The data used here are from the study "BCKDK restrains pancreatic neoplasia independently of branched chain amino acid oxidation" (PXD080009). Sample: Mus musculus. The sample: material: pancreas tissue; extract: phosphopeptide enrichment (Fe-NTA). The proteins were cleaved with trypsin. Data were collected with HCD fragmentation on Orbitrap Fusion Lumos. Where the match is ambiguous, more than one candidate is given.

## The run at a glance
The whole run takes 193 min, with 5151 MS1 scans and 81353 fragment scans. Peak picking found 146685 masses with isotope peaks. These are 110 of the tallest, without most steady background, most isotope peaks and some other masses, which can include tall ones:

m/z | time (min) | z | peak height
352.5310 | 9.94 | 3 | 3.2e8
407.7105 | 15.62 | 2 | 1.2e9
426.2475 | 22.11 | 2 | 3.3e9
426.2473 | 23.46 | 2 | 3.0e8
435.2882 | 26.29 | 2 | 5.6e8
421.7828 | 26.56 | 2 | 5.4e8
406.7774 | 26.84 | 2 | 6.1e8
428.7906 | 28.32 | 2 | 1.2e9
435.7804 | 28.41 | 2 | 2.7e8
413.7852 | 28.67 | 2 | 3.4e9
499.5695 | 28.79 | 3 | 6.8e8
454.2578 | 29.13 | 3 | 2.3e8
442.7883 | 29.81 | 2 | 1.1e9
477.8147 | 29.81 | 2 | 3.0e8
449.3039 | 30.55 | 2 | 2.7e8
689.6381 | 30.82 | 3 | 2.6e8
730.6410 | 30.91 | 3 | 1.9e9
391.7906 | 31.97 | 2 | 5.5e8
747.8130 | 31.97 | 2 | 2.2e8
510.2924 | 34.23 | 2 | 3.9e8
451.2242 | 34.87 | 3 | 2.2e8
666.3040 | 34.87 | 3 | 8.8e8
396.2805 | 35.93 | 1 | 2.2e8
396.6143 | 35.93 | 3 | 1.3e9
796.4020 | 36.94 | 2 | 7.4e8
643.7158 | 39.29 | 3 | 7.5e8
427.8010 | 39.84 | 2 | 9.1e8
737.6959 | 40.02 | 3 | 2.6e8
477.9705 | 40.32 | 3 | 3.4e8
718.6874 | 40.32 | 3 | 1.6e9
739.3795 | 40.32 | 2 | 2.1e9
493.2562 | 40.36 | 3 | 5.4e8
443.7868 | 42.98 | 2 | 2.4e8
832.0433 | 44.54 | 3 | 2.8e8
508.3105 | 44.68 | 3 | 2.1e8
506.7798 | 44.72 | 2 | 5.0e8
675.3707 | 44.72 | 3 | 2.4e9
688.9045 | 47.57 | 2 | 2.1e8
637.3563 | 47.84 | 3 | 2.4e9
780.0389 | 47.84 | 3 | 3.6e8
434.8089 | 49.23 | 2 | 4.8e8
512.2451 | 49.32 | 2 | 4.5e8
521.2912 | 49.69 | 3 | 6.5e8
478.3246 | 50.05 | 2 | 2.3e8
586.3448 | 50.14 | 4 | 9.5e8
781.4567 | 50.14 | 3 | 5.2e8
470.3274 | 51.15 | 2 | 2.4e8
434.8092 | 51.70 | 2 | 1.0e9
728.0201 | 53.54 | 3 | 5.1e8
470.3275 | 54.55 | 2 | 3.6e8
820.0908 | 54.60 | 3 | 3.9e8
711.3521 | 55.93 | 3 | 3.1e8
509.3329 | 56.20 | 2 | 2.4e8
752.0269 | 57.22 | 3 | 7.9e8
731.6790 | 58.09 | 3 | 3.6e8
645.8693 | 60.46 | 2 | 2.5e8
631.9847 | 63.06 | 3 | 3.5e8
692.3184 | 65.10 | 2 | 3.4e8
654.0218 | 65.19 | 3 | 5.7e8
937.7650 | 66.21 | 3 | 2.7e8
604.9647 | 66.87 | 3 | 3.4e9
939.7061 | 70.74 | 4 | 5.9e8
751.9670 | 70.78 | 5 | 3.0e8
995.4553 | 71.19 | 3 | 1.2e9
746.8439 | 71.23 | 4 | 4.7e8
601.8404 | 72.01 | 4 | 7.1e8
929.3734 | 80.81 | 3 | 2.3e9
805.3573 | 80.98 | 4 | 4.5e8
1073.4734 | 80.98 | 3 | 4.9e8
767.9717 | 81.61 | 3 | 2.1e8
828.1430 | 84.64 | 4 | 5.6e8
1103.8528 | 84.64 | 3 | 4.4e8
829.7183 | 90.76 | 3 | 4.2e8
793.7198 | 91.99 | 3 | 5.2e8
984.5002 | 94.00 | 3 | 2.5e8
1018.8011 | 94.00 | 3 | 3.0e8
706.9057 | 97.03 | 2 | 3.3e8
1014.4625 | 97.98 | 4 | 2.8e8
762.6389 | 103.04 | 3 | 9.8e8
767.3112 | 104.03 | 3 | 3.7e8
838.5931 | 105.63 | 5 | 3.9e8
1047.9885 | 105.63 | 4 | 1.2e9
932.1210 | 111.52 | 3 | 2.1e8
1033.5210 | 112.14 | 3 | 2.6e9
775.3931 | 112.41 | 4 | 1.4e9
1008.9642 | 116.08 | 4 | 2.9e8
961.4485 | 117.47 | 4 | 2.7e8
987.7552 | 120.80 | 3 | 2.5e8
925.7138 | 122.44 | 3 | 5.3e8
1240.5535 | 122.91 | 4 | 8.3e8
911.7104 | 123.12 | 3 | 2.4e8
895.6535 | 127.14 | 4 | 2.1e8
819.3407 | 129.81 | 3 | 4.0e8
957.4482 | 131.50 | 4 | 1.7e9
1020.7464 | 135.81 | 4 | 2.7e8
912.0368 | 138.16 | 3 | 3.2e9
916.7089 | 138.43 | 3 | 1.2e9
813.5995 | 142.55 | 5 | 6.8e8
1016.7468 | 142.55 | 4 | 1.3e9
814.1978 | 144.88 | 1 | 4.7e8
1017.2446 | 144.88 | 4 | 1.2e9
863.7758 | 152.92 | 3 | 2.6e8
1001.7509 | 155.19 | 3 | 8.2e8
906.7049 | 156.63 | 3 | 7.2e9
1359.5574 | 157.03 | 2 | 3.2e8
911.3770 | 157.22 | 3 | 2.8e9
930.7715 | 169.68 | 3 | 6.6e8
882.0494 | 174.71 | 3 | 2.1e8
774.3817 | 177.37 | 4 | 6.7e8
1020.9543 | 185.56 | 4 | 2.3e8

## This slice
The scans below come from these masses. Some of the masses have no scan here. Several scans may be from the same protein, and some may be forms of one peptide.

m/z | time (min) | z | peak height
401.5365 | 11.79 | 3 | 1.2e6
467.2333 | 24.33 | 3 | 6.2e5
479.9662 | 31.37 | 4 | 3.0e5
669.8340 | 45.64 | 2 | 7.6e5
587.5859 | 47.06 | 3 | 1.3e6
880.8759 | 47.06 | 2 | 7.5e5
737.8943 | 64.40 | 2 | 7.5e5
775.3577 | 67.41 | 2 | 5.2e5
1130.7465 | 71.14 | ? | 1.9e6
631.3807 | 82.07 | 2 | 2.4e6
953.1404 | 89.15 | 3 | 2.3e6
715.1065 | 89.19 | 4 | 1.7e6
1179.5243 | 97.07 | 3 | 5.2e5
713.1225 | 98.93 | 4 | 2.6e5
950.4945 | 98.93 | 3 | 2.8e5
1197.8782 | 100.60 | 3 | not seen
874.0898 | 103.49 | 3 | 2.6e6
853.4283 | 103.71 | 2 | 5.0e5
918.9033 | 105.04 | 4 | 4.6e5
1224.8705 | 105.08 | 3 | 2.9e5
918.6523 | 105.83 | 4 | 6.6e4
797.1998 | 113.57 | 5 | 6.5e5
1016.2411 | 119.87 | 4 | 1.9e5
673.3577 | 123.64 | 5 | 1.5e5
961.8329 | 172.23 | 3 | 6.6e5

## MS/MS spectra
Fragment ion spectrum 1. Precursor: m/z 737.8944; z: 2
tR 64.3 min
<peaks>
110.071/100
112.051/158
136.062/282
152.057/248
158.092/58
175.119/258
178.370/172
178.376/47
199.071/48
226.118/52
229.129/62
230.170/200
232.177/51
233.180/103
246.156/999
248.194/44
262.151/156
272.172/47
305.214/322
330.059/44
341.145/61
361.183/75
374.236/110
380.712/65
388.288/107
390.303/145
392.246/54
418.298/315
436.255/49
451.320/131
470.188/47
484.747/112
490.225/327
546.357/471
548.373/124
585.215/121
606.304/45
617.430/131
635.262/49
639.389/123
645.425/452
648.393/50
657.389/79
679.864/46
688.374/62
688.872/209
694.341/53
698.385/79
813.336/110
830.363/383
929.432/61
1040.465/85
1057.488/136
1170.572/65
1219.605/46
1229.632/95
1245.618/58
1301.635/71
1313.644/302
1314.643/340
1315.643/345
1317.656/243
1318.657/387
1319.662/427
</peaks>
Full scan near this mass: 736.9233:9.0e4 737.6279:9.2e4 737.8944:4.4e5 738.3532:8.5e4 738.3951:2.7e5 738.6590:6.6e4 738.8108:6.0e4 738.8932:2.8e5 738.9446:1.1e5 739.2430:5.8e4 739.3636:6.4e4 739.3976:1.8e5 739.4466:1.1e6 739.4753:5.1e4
Best candidate: (tmtpro)-IQVPQDEDAR
Conf.: firm, 99%
Not ruled out: none
What each peak is: 158.092 = y1-NH3; 175.119 = y1; 226.118 = internal PQ; 229.129 = y2-NH3; 246.156 = y2; 305.214 = intact tag; 341.145 = internal PQD; 361.183 = y3; 390.303 = a1; 418.298 = b1; 470.188 = internal PQDE; 490.225 = y4; 546.357 = b2; 585.215 = internal PQDED; 617.430 = a3; 645.425 = b3; 813.336 = y7-NH3; 830.363 = y7; 929.432 = y8; 1040.465 = y9-NH3; 1057.488 = y9; 1229.632 = b8

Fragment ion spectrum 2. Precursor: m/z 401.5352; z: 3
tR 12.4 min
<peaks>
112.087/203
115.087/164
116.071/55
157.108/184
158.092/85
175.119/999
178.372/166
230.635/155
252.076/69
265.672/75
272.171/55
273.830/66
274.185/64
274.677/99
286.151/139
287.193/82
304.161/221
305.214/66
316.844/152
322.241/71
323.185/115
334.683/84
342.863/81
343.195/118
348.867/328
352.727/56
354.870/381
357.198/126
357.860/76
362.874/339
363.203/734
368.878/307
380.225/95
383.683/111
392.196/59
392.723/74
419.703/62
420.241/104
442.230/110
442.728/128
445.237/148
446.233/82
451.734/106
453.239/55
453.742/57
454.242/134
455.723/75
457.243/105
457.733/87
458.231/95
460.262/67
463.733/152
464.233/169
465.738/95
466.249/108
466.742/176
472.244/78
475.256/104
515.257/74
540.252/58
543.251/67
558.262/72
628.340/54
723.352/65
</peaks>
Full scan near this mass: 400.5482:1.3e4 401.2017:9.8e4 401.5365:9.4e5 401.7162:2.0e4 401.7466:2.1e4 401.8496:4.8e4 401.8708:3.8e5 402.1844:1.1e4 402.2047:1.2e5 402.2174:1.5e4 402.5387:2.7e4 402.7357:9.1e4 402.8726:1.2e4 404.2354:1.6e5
Best candidate: no confident match

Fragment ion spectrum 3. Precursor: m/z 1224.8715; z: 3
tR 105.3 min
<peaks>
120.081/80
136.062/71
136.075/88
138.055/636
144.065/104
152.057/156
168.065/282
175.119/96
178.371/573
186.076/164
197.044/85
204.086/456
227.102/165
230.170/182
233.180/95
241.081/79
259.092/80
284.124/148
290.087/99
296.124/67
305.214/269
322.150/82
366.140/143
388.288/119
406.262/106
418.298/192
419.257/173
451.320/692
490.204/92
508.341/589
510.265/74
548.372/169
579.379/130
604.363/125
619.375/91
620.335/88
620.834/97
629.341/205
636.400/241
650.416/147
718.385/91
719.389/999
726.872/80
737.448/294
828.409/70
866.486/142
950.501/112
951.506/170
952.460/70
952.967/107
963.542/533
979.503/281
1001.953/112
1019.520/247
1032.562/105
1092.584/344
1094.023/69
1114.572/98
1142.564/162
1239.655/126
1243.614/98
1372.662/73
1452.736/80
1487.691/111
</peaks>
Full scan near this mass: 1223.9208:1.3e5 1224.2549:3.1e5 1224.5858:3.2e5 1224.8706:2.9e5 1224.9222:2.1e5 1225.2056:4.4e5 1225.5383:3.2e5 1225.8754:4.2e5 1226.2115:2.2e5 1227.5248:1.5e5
Best candidate: (tmtpro)-LGEDPYYTENGGGQGYS(ph)SGPGAS(ph)PETQGK(tmtpro) via the M+1 peak
Conf.: tentative, 40%
Not ruled out: (tmtpro)-LGEDPYYTENGGGQGYSS(ph)GPGAS(ph)PETQGK(tmtpro) via the M+1 peak (tentative, 40%); (tmtpro)-LGEDPYYTENGGGQGY(ph)SSGPGAS(ph)PETQGK(tmtpro) via the M+1 peak (speculative, 15%)
What each peak is (top candidate): 136.075 = Imm-Y; 227.102 = internal PE; 305.214 = intact tag; 418.298 = b1; 451.320 = y1; 508.341 = y2; 604.363 = b3; 619.375 = y3-NH3; 629.341 = y10-H3PO4²⁺; 636.400 = y3; 719.389 = b4; 737.448 = y4; 866.486 = y5; 951.506 = a6; 963.542 = y6; 979.503 = b6; 1032.562 = y7-H3PO4; 1114.572 = a7; 1142.564 = b7; 1243.614 = b8; 1372.662 = b9

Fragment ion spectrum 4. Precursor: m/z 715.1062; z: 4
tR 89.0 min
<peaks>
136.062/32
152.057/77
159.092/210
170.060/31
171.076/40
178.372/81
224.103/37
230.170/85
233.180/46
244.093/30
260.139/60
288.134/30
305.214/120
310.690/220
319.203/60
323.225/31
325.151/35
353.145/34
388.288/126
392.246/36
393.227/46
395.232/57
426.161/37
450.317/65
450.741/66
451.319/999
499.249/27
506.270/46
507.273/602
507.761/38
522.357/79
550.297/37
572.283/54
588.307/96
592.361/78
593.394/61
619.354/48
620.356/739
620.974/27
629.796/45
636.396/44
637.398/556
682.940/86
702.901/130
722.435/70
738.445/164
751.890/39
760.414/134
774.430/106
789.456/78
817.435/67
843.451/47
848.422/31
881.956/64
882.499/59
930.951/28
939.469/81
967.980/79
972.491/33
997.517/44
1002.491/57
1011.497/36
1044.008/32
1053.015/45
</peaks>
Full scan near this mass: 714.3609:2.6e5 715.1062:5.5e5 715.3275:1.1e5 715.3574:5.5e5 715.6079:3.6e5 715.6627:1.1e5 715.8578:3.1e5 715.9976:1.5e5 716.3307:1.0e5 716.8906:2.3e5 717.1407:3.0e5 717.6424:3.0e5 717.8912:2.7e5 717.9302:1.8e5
Best candidate: (tmtpro)-SDLPGS(ph)EK(tmtpro)DNEDGSTWK(tmtpro)
Conf.: firm, 99%
Not ruled out: none
What each peak is: 159.092 = Imm-W; 244.093 = internal NE; 260.139 = internal TW-CO; 288.134 = internal TW; 305.214 = intact tag; 310.690 = y2-NH3²⁺; 319.203 = y2²⁺; 392.246 = b1; 451.319 = y1; 507.273 = b2; 592.361 = a3; 620.356 = b3; 637.398 = y2; 702.901 = b8-H3PO4²⁺; 738.445 = y3; 751.890 = b8²⁺; 760.414 = b9-H3PO4²⁺; 774.430 = b5; 817.435 = b10-H3PO4²⁺; 843.451 = b6-H3PO4; 881.956 = b11-H3PO4²⁺; 882.499 = y5; 930.951 = b11²⁺; 939.469 = b12-H3PO4²⁺; 967.980 = b13-H3PO4²⁺; 972.491 = b7-H3PO4; 997.517 = y6; 1011.497 = b14-H3PO4²⁺

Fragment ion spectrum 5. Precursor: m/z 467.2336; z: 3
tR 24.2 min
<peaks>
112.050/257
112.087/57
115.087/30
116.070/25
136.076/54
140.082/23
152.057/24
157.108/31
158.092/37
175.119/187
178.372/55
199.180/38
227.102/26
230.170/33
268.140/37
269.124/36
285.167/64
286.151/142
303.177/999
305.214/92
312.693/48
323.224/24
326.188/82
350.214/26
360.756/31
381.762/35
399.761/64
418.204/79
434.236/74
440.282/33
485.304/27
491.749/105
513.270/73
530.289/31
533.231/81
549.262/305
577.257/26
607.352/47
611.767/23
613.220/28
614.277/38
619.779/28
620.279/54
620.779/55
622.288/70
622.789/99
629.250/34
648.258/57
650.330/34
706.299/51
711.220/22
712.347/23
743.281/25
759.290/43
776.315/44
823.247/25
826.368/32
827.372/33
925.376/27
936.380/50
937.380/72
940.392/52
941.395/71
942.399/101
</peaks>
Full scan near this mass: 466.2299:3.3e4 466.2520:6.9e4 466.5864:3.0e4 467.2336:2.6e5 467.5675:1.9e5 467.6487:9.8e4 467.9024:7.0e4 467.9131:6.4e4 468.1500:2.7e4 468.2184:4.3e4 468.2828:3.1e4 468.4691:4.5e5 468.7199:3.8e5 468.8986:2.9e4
Best candidate: (tmtpro)-YRQDDDQR
Conf.: firm, 99%
Not ruled out: none
What each peak is: 112.087 = Imm-R-NH3; 136.076 = Imm-Y; 157.108 = y1-H2O; 158.092 = y1-NH3; 175.119 = y1; 285.167 = y2-H2O; 286.151 = y2-NH3; 303.177 = y2; 305.214 = intact tag; 312.693 = b2²⁺; 418.204 = y3; 434.236 = b4²⁺; 440.282 = a1; 491.749 = b5²⁺; 533.231 = y4; 549.262 = b6²⁺; 607.352 = b2-NH3; 648.258 = y5; 759.290 = y6-NH3; 776.315 = y6

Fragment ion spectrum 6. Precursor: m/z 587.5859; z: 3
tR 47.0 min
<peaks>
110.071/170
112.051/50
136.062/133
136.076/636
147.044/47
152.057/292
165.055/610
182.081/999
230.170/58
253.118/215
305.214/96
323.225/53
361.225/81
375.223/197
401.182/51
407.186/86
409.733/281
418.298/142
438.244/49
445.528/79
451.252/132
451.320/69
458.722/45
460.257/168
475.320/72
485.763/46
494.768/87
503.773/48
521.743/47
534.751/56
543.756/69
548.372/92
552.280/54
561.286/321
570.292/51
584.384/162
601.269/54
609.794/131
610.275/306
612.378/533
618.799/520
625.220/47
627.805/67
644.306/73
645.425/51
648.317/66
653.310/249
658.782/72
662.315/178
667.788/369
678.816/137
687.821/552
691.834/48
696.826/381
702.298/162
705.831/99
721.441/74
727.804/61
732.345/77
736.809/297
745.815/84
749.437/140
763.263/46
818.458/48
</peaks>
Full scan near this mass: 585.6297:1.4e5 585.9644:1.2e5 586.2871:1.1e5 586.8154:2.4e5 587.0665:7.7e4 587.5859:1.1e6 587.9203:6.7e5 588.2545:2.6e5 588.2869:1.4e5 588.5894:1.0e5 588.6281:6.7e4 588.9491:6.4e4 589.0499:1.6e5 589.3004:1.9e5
Best candidate: (tmtpro)-IGHHS(ph)TSDDSSAY
Conf.: firm, 98%
Not ruled out: none
What each peak is: 110.071 = Imm-H; 136.076 = Imm-Y; 182.081 = y1; 253.118 = y2; 305.214 = intact tag; 375.223 = b4²⁺; 409.733 = b5-H3PO4²⁺; 418.298 = b1; 458.722 = b5²⁺; 460.257 = b6-H3PO4²⁺; 475.320 = b2; 503.773 = b7-H3PO4²⁺; 543.756 = b7-H2O²⁺; 561.286 = b8-H3PO4²⁺; 584.384 = a3; 601.269 = b8-H2O²⁺; 610.275 = b8²⁺; 612.378 = b3; 618.799 = b9-H3PO4²⁺; 658.782 = b9-H2O²⁺; 662.315 = b10-H3PO4²⁺; 667.788 = b9²⁺; 702.298 = b10-H2O²⁺; 705.831 = b11-H3PO4²⁺; 721.441 = a4; 745.815 = b11-H2O²⁺; 749.437 = b4; 818.458 = b5-H3PO4

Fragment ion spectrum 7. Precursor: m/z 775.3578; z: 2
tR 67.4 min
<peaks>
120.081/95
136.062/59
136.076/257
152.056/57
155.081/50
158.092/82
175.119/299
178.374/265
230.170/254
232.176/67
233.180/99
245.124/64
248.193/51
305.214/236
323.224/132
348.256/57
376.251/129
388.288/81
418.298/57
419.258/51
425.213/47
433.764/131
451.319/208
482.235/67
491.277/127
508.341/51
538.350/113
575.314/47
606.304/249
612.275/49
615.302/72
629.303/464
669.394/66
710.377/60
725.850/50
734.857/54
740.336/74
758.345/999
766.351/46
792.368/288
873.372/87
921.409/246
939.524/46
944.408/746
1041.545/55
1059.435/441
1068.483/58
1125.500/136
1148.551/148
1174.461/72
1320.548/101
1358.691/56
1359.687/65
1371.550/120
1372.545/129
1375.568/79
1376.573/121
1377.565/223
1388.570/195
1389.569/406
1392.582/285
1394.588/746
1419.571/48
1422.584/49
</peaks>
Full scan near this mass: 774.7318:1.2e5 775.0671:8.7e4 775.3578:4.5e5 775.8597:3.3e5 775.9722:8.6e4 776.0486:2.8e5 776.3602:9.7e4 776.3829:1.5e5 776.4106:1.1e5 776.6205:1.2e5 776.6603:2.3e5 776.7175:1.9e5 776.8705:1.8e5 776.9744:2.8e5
Best candidate: (tmtpro)-ADDADEFGYSR
Conf.: firm, 99%
Not ruled out: none
What each peak is: 120.081 = Imm-F; 136.076 = Imm-Y; 158.092 = y1-NH3; 175.119 = y1; 245.124 = y2-NH3; 305.214 = intact tag; 348.256 = a1; 376.251 = b1; 425.213 = y3; 482.235 = y4; 491.277 = b2; 606.304 = b3; 612.275 = y5-NH3; 629.303 = y5; 740.336 = y6-H2O; 758.345 = y6; 766.351 = precursor-H2O²⁺; 792.368 = b5; 873.372 = y7; 921.409 = b6; 944.408 = y8; 1059.435 = y9; 1068.483 = b7; 1125.500 = b8; 1174.461 = y10

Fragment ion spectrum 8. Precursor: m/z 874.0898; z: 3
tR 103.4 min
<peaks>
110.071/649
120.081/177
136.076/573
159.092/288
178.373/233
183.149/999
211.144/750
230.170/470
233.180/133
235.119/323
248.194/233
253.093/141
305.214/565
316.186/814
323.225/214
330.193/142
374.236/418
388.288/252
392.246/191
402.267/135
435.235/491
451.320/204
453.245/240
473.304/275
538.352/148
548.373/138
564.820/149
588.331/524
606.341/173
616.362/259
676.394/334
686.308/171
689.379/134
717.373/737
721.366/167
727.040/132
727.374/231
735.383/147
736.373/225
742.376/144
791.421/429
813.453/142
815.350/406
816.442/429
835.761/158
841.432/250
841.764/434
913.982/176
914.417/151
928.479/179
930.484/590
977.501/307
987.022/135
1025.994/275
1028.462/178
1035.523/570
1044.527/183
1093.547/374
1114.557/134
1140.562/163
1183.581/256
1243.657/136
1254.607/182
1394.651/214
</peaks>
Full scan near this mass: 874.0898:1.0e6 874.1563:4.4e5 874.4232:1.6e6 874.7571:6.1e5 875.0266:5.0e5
Best candidate: (tmtpro)-S(ph)VDEVNYWDK(tmtpro)QDHPIS
Conf.: firm, 99%
Not ruled out: none
What each peak is: 110.071 = Imm-H; 136.076 = Imm-Y; 159.092 = Imm-W; 183.149 = internal PI-CO; 211.144 = internal PI; 235.119 = internal HP; 253.093 = internal DH; 305.214 = intact tag; 316.186 = y3; 435.235 = y4-H2O; 453.245 = y4; 473.304 = b2-H3PO4; 564.820 = y7²⁺; 588.331 = b3-H3PO4; 676.394 = internal DK(tmtpro)Q; 686.308 = b3; 717.373 = b4-H3PO4; 791.421 = internal DK(tmtpro)QD; 813.453 = internal K(tmtpro)QDH; 815.350 = b4; 816.442 = b5-H3PO4; 841.432 = precursor-H3PO4³⁺; 841.764 = precursor-H3PO4³⁺ 13C; 913.982 = b10-H3PO4²⁺; 914.417 = b5; 930.484 = b6-H3PO4; 1028.462 = b6; 1035.523 = b12-H3PO4²⁺; 1093.547 = b7-H3PO4; 1243.657 = y8; 1394.651 = b9-H3PO4

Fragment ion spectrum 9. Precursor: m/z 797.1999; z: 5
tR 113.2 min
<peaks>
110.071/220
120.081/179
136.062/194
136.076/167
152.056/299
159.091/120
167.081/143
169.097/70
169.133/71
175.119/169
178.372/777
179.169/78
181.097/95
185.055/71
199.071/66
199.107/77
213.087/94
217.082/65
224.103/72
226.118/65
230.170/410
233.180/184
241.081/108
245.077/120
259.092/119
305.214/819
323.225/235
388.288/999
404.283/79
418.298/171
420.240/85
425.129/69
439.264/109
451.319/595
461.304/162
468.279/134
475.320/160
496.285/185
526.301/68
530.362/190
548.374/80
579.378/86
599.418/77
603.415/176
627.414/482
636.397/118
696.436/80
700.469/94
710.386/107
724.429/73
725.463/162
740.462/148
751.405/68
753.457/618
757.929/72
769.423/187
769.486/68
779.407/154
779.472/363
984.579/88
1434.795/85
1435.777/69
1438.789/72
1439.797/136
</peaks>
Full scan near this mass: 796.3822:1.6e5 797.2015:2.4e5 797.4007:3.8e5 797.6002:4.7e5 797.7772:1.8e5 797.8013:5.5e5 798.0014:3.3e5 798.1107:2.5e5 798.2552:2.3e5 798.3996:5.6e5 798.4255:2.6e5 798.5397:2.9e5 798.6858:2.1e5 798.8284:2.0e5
Best candidate: (tmtpro)-GLPPAHNPWEPK(tmtpro)PDWAC(cam)SGSLGS(ph)DTGQK(tmtpro)
Conf.: speculative, 30%
Not ruled out: (tmtpro)-GLPPAHNPWEPK(tmtpro)PDWAC(cam)S(ph)GSLGSDTGQK(tmtpro) (speculative, 20%); (tmtpro)-GLPPAHNPWEPK(tmtpro)PDWAC(cam)SGS(ph)LGSDTGQK(tmtpro) (speculative, 20%); (tmtpro)-GLPPAHNPWEPK(tmtpro)PDWAC(cam)SGSLGSDT(ph)GQK(tmtpro) (speculative, 15%)
What each peak is (top candidate): 110.071 = Imm-H; 159.091 = Imm-W; 305.214 = intact tag; 439.264 = b6²⁺; 451.319 = y1; 475.320 = b2; 496.285 = b7²⁺; 579.378 = y2; 636.397 = y3; 740.462 = b5

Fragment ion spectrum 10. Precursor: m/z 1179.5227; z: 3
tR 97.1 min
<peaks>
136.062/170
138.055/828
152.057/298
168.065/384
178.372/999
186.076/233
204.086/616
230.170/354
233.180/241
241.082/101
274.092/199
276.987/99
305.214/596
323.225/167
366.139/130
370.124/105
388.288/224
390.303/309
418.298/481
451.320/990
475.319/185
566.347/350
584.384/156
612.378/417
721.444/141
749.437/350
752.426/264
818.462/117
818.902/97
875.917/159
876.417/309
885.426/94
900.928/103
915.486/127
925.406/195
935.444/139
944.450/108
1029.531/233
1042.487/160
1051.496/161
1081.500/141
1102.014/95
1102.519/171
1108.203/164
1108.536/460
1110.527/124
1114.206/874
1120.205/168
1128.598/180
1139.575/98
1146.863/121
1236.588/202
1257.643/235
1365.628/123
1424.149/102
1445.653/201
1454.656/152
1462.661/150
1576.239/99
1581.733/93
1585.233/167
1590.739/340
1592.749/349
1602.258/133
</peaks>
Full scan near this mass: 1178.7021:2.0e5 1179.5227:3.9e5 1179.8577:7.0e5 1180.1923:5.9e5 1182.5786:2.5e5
Best candidate: (tmtpro)-IGHHS(ph)TSDDSSAYRS(ph)VDEVNYWDK(tmtpro)
Conf.: tentative, 40%
Not ruled out: (tmtpro)-IGHHSTS(ph)DDSSAYRS(ph)VDEVNYWDK(tmtpro) (speculative, 20%); (tmtpro)-IGHHST(ph)SDDSSAYRS(ph)VDEVNYWDK(tmtpro) (speculative, 10%); (tmtpro)-IGHHS(ph)TSDDS(ph)SAYRSVDEVNYWDK(tmtpro) (speculative, 5%); other (speculative, 25%)
What each peak is (top candidate): 305.214 = intact tag; 390.303 = a1; 418.298 = b1; 451.320 = y1; 475.319 = b2; 566.347 = y2; 584.384 = a3; 612.378 = b3; 721.444 = a4; 749.437 = b4; 752.426 = y3; 818.462 = b5-H3PO4; 900.928 = b14-H3PO4²⁺; 915.486 = y4; 1029.531 = y5; 1102.014 = y15²⁺; 1102.519 = y15²⁺ 13C; 1110.527 = y16-H3PO4²⁺; 1128.598 = y6; 1146.863 = precursor-H3PO4³⁺; 1236.588 = b9-H3PO4; 1257.643 = y7

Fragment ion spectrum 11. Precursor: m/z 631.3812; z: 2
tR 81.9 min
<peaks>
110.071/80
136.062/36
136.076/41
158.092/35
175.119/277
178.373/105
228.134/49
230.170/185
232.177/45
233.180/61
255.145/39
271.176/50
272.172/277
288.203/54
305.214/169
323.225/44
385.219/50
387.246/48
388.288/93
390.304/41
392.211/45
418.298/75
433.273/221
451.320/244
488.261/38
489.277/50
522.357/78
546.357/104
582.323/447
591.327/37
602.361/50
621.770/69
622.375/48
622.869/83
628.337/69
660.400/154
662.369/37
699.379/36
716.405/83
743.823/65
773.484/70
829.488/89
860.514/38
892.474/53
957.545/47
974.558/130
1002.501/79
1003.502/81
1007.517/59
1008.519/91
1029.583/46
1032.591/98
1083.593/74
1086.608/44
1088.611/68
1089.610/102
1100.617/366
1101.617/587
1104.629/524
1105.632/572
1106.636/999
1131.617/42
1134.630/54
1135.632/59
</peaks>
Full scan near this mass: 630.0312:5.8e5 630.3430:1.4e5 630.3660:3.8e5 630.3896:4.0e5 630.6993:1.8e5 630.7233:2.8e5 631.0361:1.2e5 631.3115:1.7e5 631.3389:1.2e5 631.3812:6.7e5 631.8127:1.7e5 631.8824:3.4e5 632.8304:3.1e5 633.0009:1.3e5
Best candidate: (tmtpro)-QINLSNIR
Conf.: firm, 99%
Not ruled out: none
What each peak is: 158.092 = y1-NH3; 175.119 = y1; 271.176 = y2-NH3; 288.203 = y2; 305.214 = intact tag; 385.219 = y3-NH3; 433.273 = b1; 489.277 = y4; 546.357 = b2; 602.361 = y5; 622.375 = precursor-H2O²⁺; 622.869 = precursor-NH3²⁺; 660.400 = b3; 699.379 = y6-NH3; 716.405 = y6; 773.484 = b4; 829.488 = y7; 860.514 = b5; 974.558 = b6

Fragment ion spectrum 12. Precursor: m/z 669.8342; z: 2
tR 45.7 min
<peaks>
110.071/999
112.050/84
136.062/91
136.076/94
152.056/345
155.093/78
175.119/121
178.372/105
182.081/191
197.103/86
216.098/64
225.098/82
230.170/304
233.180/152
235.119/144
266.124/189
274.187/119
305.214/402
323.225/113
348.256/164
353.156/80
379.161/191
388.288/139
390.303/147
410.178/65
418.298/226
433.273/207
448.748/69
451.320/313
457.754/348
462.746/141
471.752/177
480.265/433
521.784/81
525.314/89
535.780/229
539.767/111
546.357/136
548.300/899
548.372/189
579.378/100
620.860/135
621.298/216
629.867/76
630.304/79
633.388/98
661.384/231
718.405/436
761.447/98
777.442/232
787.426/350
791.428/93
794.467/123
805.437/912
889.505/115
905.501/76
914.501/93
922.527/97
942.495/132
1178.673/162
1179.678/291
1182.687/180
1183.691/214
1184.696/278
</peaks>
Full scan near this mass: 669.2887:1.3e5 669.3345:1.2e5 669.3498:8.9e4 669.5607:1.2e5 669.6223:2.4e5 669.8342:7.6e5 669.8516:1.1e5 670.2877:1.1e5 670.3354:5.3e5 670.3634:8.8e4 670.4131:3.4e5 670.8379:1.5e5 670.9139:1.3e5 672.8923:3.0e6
Best candidate: (tmtpro)-QDIGSHQSY
Conf.: firm, 99%
Not ruled out: none
What each peak is: 110.071 = Imm-H; 136.076 = Imm-Y; 182.081 = y1; 197.103 = internal SH-CO; 216.098 = internal QS; 225.098 = internal SH; 266.124 = internal HQ; 305.214 = intact tag; 353.156 = internal SHQ; 379.161 = y3-H2O; 410.178 = internal GSHQ; 433.273 = b1; 462.746 = b6-H2O²⁺; 471.752 = b6²⁺; 535.780 = b7²⁺; 548.300 = b2; 633.388 = a3; 661.384 = b3; 718.405 = b4; 777.442 = a5; 787.426 = b5-H2O; 805.437 = b5; 914.501 = a6; 942.495 = b6

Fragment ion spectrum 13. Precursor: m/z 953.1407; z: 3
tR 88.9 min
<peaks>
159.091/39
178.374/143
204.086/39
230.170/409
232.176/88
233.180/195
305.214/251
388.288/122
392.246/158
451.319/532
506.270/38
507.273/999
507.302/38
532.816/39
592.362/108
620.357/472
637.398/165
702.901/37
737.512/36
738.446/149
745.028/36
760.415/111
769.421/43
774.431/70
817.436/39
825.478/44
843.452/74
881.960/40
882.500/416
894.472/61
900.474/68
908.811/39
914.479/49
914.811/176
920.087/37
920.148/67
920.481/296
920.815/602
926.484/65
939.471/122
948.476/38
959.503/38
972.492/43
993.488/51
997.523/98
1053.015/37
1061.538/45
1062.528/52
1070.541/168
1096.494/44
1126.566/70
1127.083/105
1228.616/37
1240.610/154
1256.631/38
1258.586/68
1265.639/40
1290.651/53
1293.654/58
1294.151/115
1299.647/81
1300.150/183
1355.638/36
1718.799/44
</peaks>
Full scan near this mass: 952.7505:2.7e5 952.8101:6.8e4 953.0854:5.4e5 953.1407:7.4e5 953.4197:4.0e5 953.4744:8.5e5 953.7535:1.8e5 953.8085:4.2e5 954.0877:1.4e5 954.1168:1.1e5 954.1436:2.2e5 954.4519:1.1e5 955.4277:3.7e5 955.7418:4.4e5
Same neutral mass as scan 4, in a different charge state and at about the same time. Shared peaks include that scan's b2, b3, b5, y1, y2, y3, y5 and y6.
Best candidate: (tmtpro)-SDLPGS(ph)EK(tmtpro)DNEDGSTWK(tmtpro)
Conf.: firm, 99%
Not ruled out: none
What each peak is: 159.091 = Imm-W; 305.214 = intact tag; 392.246 = b1; 451.319 = y1; 507.273 = b2; 592.362 = a3; 620.357 = b3; 637.398 = y2; 702.901 = b8-H3PO4²⁺; 738.446 = y3; 760.415 = b9-H3PO4²⁺; 774.431 = b5; 817.436 = b10-H3PO4²⁺; 825.478 = y4; 843.452 = b6-H3PO4; 881.960 = b11-H3PO4²⁺; 882.500 = y5; 894.472 = y10²⁺; 920.481 = precursor-H3PO4³⁺; 920.815 = precursor-H3PO4³⁺ 13C; 939.471 = b12-H3PO4²⁺; 972.492 = b7-H3PO4; 997.523 = y6; 1070.541 = y14-H3PO4²⁺; 1126.566 = y7; 1127.083 = y15-H3PO4²⁺; 1240.610 = y8; 1355.638 = y9

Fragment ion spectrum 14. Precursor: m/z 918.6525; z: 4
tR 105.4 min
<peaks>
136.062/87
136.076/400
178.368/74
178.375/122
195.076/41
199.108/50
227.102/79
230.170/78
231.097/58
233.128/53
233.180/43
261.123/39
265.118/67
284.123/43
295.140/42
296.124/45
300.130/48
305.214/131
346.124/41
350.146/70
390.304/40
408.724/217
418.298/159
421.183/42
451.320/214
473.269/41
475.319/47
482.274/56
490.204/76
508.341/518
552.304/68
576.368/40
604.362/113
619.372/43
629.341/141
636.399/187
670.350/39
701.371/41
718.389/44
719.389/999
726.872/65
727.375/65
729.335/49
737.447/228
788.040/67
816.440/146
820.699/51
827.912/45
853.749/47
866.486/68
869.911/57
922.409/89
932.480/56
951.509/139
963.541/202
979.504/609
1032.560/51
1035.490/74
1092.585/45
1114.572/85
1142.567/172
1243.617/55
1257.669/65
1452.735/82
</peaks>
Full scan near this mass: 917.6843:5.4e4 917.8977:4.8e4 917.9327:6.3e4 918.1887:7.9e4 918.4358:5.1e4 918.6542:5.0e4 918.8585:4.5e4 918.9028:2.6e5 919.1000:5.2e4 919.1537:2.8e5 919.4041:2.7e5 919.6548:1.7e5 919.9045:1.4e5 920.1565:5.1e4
Best candidate: (tmtpro)-LGEDPYYTENGGGQGYS(ph)SGPGAS(ph)PETQGK(tmtpro)
Conf.: tentative, 55%
Not ruled out: (tmtpro)-LGEDPYYTENGGGQGYSS(ph)GPGAS(ph)PETQGK(tmtpro) (speculative, 30%); (tmtpro)-LGEDPYYTENGGGQGY(ph)SSGPGAS(ph)PETQGK(tmtpro) (speculative, 10%)
What each peak is (top candidate): 136.076 = Imm-Y; 199.108 = internal PE-CO; 227.102 = internal PE; 231.097 = internal TE; 233.128 = internal PY-CO; 261.123 = internal PY; 265.118 = internal YT; 300.130 = internal GGGQ; 305.214 = intact tag; 390.304 = a1; 418.298 = b1; 451.320 = y1; 473.269 = y6-H2O²⁺; 475.319 = b2; 482.274 = y6²⁺; 508.341 = y2; 552.304 = y8-H3PO4²⁺; 576.368 = a3; 604.362 = b3; 619.372 = y3-NH3; 629.341 = y10-H3PO4²⁺; 636.399 = y3; 701.371 = b4-H2O; 719.389 = b4; 737.447 = y4; 816.440 = b5; 866.486 = y5; 951.509 = a6; 963.541 = y6; 979.504 = b6; 1032.560 = y7-H3PO4; 1114.572 = a7; 1142.567 = b7; 1243.617 = b8; 1257.669 = y10-H3PO4

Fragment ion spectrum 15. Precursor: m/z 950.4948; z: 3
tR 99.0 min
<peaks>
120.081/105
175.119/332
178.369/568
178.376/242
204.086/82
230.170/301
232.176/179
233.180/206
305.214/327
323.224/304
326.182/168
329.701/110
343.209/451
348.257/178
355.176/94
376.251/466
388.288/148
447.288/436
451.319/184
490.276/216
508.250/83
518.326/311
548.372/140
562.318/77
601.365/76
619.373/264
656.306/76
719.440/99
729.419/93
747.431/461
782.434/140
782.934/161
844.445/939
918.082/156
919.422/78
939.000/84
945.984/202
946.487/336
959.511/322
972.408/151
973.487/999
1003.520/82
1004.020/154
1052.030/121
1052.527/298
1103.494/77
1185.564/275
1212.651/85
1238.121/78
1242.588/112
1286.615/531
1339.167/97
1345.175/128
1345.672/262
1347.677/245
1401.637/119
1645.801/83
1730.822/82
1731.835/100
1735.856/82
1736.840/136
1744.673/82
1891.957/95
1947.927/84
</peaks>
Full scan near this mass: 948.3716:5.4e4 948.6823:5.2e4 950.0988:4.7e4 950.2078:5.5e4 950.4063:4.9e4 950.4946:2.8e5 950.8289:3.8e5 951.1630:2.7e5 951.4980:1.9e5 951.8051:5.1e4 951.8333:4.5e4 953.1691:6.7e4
Best candidate: (tmtpro)-AAATQPDGK(tmtpro)DTPDEPWAFPAR
Conf.: firm, 99%
Not ruled out: none
What each peak is: 120.081 = Imm-F; 175.119 = y1; 305.214 = intact tag; 326.182 = y3-NH3; 343.209 = y3; 348.257 = a1; 355.176 = internal PWA; 376.251 = b1; 447.288 = b2; 490.276 = y4; 518.326 = b3; 601.365 = b4-H2O; 619.373 = b4; 719.440 = a5; 729.419 = b5-H2O; 747.431 = b5; 782.434 = b10²⁺; 782.934 = b10²⁺ 13C; 844.445 = y7; 939.000 = b13²⁺; 945.984 = y14²⁺; 946.487 = y14²⁺ 13C; 959.511 = b7; 973.487 = y8; 1003.520 = b14²⁺; 1004.020 = b14²⁺ 13C; 1185.564 = y10; 1286.615 = y11; 1401.637 = y12

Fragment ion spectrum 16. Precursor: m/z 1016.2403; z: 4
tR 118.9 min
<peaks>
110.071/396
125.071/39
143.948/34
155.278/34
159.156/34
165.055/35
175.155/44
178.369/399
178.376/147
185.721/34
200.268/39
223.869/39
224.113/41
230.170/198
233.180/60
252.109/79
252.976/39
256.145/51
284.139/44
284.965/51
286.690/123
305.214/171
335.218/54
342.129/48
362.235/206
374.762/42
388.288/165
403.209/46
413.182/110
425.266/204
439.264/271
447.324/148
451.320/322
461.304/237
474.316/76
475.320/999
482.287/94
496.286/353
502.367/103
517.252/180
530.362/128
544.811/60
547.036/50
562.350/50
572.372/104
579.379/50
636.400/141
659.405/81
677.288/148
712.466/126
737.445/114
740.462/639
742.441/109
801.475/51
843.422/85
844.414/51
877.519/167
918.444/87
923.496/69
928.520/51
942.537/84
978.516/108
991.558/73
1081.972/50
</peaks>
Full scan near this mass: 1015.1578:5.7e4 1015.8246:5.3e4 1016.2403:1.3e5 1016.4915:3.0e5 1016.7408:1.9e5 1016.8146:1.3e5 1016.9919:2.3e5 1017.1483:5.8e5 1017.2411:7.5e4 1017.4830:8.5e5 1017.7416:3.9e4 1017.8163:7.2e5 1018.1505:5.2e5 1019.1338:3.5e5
Best candidate: (tmtpro)-GLPPAHNPWEPK(tmtpro)PDWAC(cam)SGS(ph)LGS(ph)DTGQK(tmtpro)
Conf.: tentative, 45%
Not ruled out: (tmtpro)-GLPPAHNPWEPK(tmtpro)PDWAC(cam)S(ph)GSLGS(ph)DTGQK(tmtpro) (speculative, 35%); (tmtpro)-GLPPAHNPWEPK(tmtpro)PDWAC(cam)S(ph)GS(ph)LGSDTGQK(tmtpro) (speculative, 10%)
What each peak is (top candidate): 110.071 = Imm-H; 224.113 = internal HN-CO; 252.109 = internal HN; 256.145 = internal PW-CO; 284.139 = internal PW; 305.214 = intact tag; 362.235 = b1; 403.209 = internal PPAH; 413.182 = internal PWE; 439.264 = b6²⁺; 447.324 = a2; 451.320 = y1; 475.320 = b2; 496.286 = b7²⁺; 502.367 = internal PK(tmtpro)-CO; 517.252 = internal PPAHN; 530.362 = internal PK(tmtpro); 544.811 = b8²⁺; 562.350 = y2-NH3; 572.372 = b3; 579.379 = y2; 636.400 = y3; 659.405 = internal EPK(tmtpro); 712.466 = a5; 737.445 = y4; 740.462 = b5; 742.441 = internal PK(tmtpro)PD; 877.519 = b6; 928.520 = internal PK(tmtpro)PDW; 942.537 = internal PWEPK(tmtpro); 978.516 = y7-H3PO4; 991.558 = b7

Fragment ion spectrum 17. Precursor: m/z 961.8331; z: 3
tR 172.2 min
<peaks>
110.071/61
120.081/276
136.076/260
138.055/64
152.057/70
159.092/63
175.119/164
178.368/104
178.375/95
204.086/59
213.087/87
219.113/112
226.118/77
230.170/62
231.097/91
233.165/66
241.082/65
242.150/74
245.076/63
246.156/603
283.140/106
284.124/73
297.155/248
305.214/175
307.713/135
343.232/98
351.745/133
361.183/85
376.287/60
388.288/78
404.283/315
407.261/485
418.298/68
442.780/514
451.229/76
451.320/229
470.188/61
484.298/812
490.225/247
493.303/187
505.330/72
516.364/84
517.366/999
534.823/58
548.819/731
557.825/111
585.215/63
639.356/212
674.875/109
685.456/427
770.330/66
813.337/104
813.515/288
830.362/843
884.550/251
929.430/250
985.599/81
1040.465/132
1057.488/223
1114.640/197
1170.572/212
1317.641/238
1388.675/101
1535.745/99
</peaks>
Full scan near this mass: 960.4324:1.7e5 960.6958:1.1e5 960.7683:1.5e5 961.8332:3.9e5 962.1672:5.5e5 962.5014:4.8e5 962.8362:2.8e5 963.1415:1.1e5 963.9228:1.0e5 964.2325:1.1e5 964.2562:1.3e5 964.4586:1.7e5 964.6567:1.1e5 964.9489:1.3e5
Compared with scan 1, the neutral mass is about 1408.70 Da heavier. The peaks in common include scan 1's y1, y2, y3, y4, y7, y8 and y9.
Best candidate: (tmtpro)-VLPAQATEYAFAFIQVPQDEDAR
Conf.: firm, 99%
Not ruled out: none
What each peak is: 120.081 = Imm-F; 136.076 = Imm-Y; 175.119 = y1; 213.087 = internal TE-H2O; 219.113 = internal AF; 226.118 = internal PQ; 231.097 = internal TE; 242.150 = internal IQ; 245.076 = internal DE; 246.156 = y2; 297.155 = internal PAQ; 305.214 = intact tag; 361.183 = y3; 376.287 = a1; 404.283 = b1; 470.188 = internal PQDE; 490.225 = y4; 517.366 = b2; 585.215 = internal PQDED; 685.456 = b4; 813.337 = y7-NH3; 813.515 = b5; 830.362 = y7; 884.550 = b6; 929.430 = y8; 985.599 = b7; 1040.465 = y9-NH3; 1057.488 = y9; 1114.640 = b8; 1170.572 = y10; 1317.641 = y11; 1388.675 = y12; 1535.745 = y13

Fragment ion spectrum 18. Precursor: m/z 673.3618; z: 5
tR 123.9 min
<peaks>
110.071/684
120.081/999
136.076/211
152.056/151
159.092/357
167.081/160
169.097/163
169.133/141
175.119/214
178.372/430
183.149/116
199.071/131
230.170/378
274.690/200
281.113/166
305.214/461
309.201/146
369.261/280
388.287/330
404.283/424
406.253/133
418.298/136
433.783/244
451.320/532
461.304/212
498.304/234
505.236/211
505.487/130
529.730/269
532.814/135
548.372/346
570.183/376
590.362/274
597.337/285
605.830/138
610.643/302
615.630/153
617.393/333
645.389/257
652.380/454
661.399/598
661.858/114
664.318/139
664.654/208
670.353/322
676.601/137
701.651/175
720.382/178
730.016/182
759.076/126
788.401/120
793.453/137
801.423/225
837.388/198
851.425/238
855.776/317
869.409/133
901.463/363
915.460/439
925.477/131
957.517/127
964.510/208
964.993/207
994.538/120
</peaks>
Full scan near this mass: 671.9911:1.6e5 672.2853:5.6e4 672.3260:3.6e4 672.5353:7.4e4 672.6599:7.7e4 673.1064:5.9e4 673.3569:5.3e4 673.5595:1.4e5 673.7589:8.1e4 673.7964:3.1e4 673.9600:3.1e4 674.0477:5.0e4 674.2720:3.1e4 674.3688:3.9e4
Best candidate: (tmtpro)-VWAHYEERPVEEVMPVLEEK(tmtpro)ER
Conf.: good, 90%
Not ruled out: none
What each peak is: 110.071 = Imm-H; 136.076 = Imm-Y; 159.092 = Imm-W; 175.119 = y1; 305.214 = intact tag; 404.283 = b1; 590.362 = b2; 610.643 = b12³⁺; 652.380 = y8²⁺; 661.399 = b3; 801.423 = y17³⁺; 855.776 = y18³⁺; 901.463 = y19³⁺; 915.460 = b12²⁺; 964.993 = b13²⁺

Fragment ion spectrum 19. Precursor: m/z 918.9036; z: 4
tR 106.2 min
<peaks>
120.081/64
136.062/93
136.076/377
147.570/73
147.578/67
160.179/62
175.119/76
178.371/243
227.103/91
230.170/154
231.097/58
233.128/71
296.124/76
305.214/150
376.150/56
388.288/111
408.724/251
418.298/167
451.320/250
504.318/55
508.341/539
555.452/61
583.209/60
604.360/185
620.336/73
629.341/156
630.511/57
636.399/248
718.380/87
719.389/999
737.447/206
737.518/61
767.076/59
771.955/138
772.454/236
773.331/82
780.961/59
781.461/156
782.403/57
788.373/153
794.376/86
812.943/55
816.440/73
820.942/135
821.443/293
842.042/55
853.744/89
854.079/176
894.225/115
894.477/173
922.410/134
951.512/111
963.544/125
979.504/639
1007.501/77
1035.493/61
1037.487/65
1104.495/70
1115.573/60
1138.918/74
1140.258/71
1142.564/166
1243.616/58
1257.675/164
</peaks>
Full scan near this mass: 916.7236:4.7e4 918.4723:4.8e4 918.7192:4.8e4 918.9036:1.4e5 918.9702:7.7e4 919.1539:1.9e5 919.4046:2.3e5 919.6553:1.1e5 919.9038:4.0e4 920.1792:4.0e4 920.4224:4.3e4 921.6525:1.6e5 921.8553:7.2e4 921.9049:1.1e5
Best candidate: (tmtpro)-LGEDPYYTENGGGQGYS(ph)SGPGAS(ph)PETQGK(tmtpro) via the M+1 peak
Conf.: tentative, 40%
Not ruled out: (tmtpro)-LGEDPYYTENGGGQGYSS(ph)GPGAS(ph)PETQGK(tmtpro) via the M+1 peak (speculative, 30%); (tmtpro)-LGEDPYYTENGGGQGY(ph)SSGPGAS(ph)PETQGK(tmtpro) via the M+1 peak (speculative, 15%); other (speculative, 15%)
What each peak is (top candidate): 136.076 = Imm-Y; 227.103 = internal PE; 231.097 = internal TE; 305.214 = intact tag; 376.150 = internal DPY; 418.298 = b1; 451.320 = y1; 508.341 = y2; 604.360 = b3; 629.341 = y10-H3PO4²⁺; 636.399 = y3; 719.389 = b4; 737.447 = y4; 816.440 = b5; 951.512 = a6; 963.544 = y6; 979.504 = b6; 1142.564 = b7; 1243.616 = b8; 1257.675 = y10-H3PO4

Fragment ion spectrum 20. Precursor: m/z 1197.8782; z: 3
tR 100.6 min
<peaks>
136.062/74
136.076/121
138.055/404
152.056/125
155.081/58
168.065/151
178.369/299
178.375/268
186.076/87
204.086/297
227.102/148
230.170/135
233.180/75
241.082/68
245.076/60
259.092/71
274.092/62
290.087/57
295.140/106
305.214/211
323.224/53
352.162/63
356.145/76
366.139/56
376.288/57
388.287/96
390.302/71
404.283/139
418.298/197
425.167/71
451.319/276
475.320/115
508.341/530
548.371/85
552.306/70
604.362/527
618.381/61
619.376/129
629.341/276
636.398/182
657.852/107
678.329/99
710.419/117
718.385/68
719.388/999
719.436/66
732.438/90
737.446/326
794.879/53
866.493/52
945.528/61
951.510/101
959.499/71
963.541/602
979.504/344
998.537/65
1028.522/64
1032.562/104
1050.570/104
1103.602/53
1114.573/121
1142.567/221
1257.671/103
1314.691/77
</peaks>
Best candidate: (tmtpro)-LGEDPYYTENGGGQGYSSGPGAS(ph)PETQGK(tmtpro)
Conf.: firm, 99%
Not ruled out: none
What each peak is: 136.076 = Imm-Y; 155.081 = internal GP; 227.102 = internal PE; 245.076 = internal ED; 305.214 = intact tag; 390.302 = a1; 418.298 = b1; 451.319 = y1; 475.320 = b2; 508.341 = y2; 552.306 = y8-H3PO4²⁺; 604.362 = b3; 619.376 = y3-NH3; 629.341 = y10-H3PO4²⁺; 636.398 = y3; 657.852 = y11-H3PO4²⁺; 678.329 = y10²⁺; 719.388 = b4; 719.436 = y4-H2O; 737.446 = y4; 866.493 = y5; 945.528 = y6-H2O; 951.510 = a6; 963.541 = y6; 979.504 = b6; 1032.562 = y7-H3PO4; 1103.602 = y8-H3PO4; 1114.573 = a7; 1142.567 = b7; 1257.671 = y10-H3PO4; 1314.691 = y11-H3PO4

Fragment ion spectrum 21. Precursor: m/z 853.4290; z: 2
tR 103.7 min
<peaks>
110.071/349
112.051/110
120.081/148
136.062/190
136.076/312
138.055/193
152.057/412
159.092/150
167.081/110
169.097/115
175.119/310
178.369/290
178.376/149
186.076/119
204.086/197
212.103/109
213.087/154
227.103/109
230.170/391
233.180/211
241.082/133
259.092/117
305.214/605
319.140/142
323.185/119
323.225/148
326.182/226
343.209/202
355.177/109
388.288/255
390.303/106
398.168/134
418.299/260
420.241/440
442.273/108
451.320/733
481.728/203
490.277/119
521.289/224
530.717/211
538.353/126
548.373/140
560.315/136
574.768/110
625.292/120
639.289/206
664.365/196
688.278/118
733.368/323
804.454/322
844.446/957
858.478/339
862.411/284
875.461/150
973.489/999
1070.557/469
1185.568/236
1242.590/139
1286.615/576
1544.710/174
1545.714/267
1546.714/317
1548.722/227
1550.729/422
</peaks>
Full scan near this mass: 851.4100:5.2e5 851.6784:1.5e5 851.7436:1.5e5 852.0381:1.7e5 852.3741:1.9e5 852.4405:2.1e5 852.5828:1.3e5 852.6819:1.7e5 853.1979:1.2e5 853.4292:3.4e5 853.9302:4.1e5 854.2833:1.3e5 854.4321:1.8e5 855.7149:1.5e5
Relative to scan 15, the neutral mass is about 1143.62 Da lighter. The peaks in common include that scan's y1, y3, y4, y7, y8, y10 and y11.
Best candidate: (tmtpro)-DTPDEPWAFPAR
Conf.: firm, 99%
Not ruled out: none
What each peak is: 120.081 = Imm-F; 159.092 = Imm-W; 175.119 = y1; 305.214 = intact tag; 326.182 = y3-NH3; 343.209 = y3; 355.177 = internal PWA; 420.241 = b1; 490.277 = y4; 521.289 = b2; 733.368 = b4; 844.446 = y7; 862.411 = b5; 973.489 = y8; 1185.568 = y10; 1286.615 = y11

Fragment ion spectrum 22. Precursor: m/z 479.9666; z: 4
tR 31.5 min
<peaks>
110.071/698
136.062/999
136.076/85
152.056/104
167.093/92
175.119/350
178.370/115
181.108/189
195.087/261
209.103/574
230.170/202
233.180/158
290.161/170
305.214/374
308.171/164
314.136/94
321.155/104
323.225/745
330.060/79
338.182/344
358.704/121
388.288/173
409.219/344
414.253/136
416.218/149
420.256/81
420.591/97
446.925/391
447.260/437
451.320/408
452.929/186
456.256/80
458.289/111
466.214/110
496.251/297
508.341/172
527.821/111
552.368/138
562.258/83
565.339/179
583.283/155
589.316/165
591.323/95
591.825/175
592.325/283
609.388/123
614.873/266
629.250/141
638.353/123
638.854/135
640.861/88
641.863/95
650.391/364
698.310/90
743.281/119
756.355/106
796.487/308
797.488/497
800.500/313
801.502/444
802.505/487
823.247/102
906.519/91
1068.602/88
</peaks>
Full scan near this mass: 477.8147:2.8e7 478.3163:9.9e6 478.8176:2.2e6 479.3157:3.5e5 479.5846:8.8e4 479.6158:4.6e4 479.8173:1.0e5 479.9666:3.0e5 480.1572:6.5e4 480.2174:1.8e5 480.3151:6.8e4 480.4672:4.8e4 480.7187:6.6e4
Best candidate: (tmtpro)-IGHHS(ph)TSDDSSAYR
Conf.: tentative, 45%
Not ruled out: (tmtpro)-IGHHSTS(ph)DDSSAYR (speculative, 30%); (tmtpro)-IGHHST(ph)SDDSSAYR (speculative, 15%)
What each peak is (top candidate): 110.071 = Imm-H; 136.076 = Imm-Y; 175.119 = y1; 305.214 = intact tag; 321.155 = y2-NH3; 338.182 = y2; 409.219 = y3; 496.251 = y4; 583.283 = y5; 698.310 = y6

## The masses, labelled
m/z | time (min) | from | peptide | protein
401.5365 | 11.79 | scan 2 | unknown | -
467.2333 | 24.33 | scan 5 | (tmtpro)-YRQDDDQR | Snd1
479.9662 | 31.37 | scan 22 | (tmtpro)-IGHHS(ph)TSDDSSAYR (site uncertain) | Bckdha
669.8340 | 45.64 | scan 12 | (tmtpro)-QDIGSHQSY | Cd34
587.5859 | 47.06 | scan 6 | (tmtpro)-IGHHS(ph)TSDDSSAY | Bckdha
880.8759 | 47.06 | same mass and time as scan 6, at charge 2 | (tmtpro)-IGHHS(ph)TSDDSSAY | Bckdha
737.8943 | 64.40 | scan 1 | (tmtpro)-IQVPQDEDAR | Snd1
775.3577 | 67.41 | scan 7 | (tmtpro)-ADDADEFGYSR | Snd1
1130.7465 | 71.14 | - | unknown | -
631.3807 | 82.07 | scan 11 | (tmtpro)-QINLSNIR | Snd1
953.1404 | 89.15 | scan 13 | (tmtpro)-SDLPGS(ph)EK(tmtpro)DNEDGSTWK(tmtpro) | Nherf2
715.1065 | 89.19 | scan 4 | (tmtpro)-SDLPGS(ph)EK(tmtpro)DNEDGSTWK(tmtpro) | Nherf2
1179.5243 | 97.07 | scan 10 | (tmtpro)-IGHHS(ph)TSDDSSAYRS(ph)VDEVNYWDK(tmtpro) (only a guess) | Bckdha, if the peptide is right
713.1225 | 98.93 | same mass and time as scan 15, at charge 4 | (tmtpro)-AAATQPDGK(tmtpro)DTPDEPWAFPAR | Snd1
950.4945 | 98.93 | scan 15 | (tmtpro)-AAATQPDGK(tmtpro)DTPDEPWAFPAR | Snd1
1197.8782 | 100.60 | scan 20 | (tmtpro)-LGEDPYYTENGGGQGYSSGPGAS(ph)PETQGK(tmtpro) | Cd34
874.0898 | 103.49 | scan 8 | (tmtpro)-S(ph)VDEVNYWDK(tmtpro)QDHPIS | Bckdha
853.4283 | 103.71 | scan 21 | (tmtpro)-DTPDEPWAFPAR | Snd1
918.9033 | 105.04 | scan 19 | (tmtpro)-LGEDPYYTENGGGQGYS(ph)SGPGAS(ph)PETQGK(tmtpro) via the M+1 peak (site uncertain) | Cd34
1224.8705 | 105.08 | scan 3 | (tmtpro)-LGEDPYYTENGGGQGYS(ph)SGPGAS(ph)PETQGK(tmtpro) via the M+1 peak (site uncertain) | Cd34
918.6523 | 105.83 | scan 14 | (tmtpro)-LGEDPYYTENGGGQGYS(ph)SGPGAS(ph)PETQGK(tmtpro) (site uncertain) | Cd34
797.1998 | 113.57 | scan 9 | (tmtpro)-GLPPAHNPWEPK(tmtpro)PDWAC(cam)SGSLGS(ph)DTGQK(tmtpro) (site uncertain) | Nherf2
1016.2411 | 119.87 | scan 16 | (tmtpro)-GLPPAHNPWEPK(tmtpro)PDWAC(cam)SGS(ph)LGS(ph)DTGQK(tmtpro) (site uncertain) | Nherf2
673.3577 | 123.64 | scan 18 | (tmtpro)-VWAHYEERPVEEVMPVLEEK(tmtpro)ER | Snd1
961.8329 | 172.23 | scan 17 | (tmtpro)-VLPAQATEYAFAFIQVPQDEDAR | Snd1

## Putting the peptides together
- Scans 1, 5, 7, 11, 15, 17, 18 and 21: 8 peptides of Staphylococcal nuclease domain-containing protein 1 (Snd1, Q78PY7). These scans cover residues 48-55, 63-83, 465-472, 657-678, 788-810 and 900-910 of its 910 residues.
- Scans 3, 12, 14, 19 and 20: 2 peptides of Hematopoietic progenitor cell antigen CD34 (Cd34, Q64314). These scans cover residues 275-283 and 321-349 of its 382 residues.
- Scans 4, 9, 13 and 16: 2 peptides of Na(+)/H(+) exchange regulatory cofactor NHE-RF2 (Nherf2, Q9JHL1). These scans cover residues 111-138 and 275-291 of its 337 residues.
- Scans 6, 8 and 22: 3 peptides of 2-oxoisovalerate dehydrogenase subunit alpha, mitochondrial (Bckdha, P50136). These scans cover residues 330-359 of its 442 residues. Scan 10 may belong here too.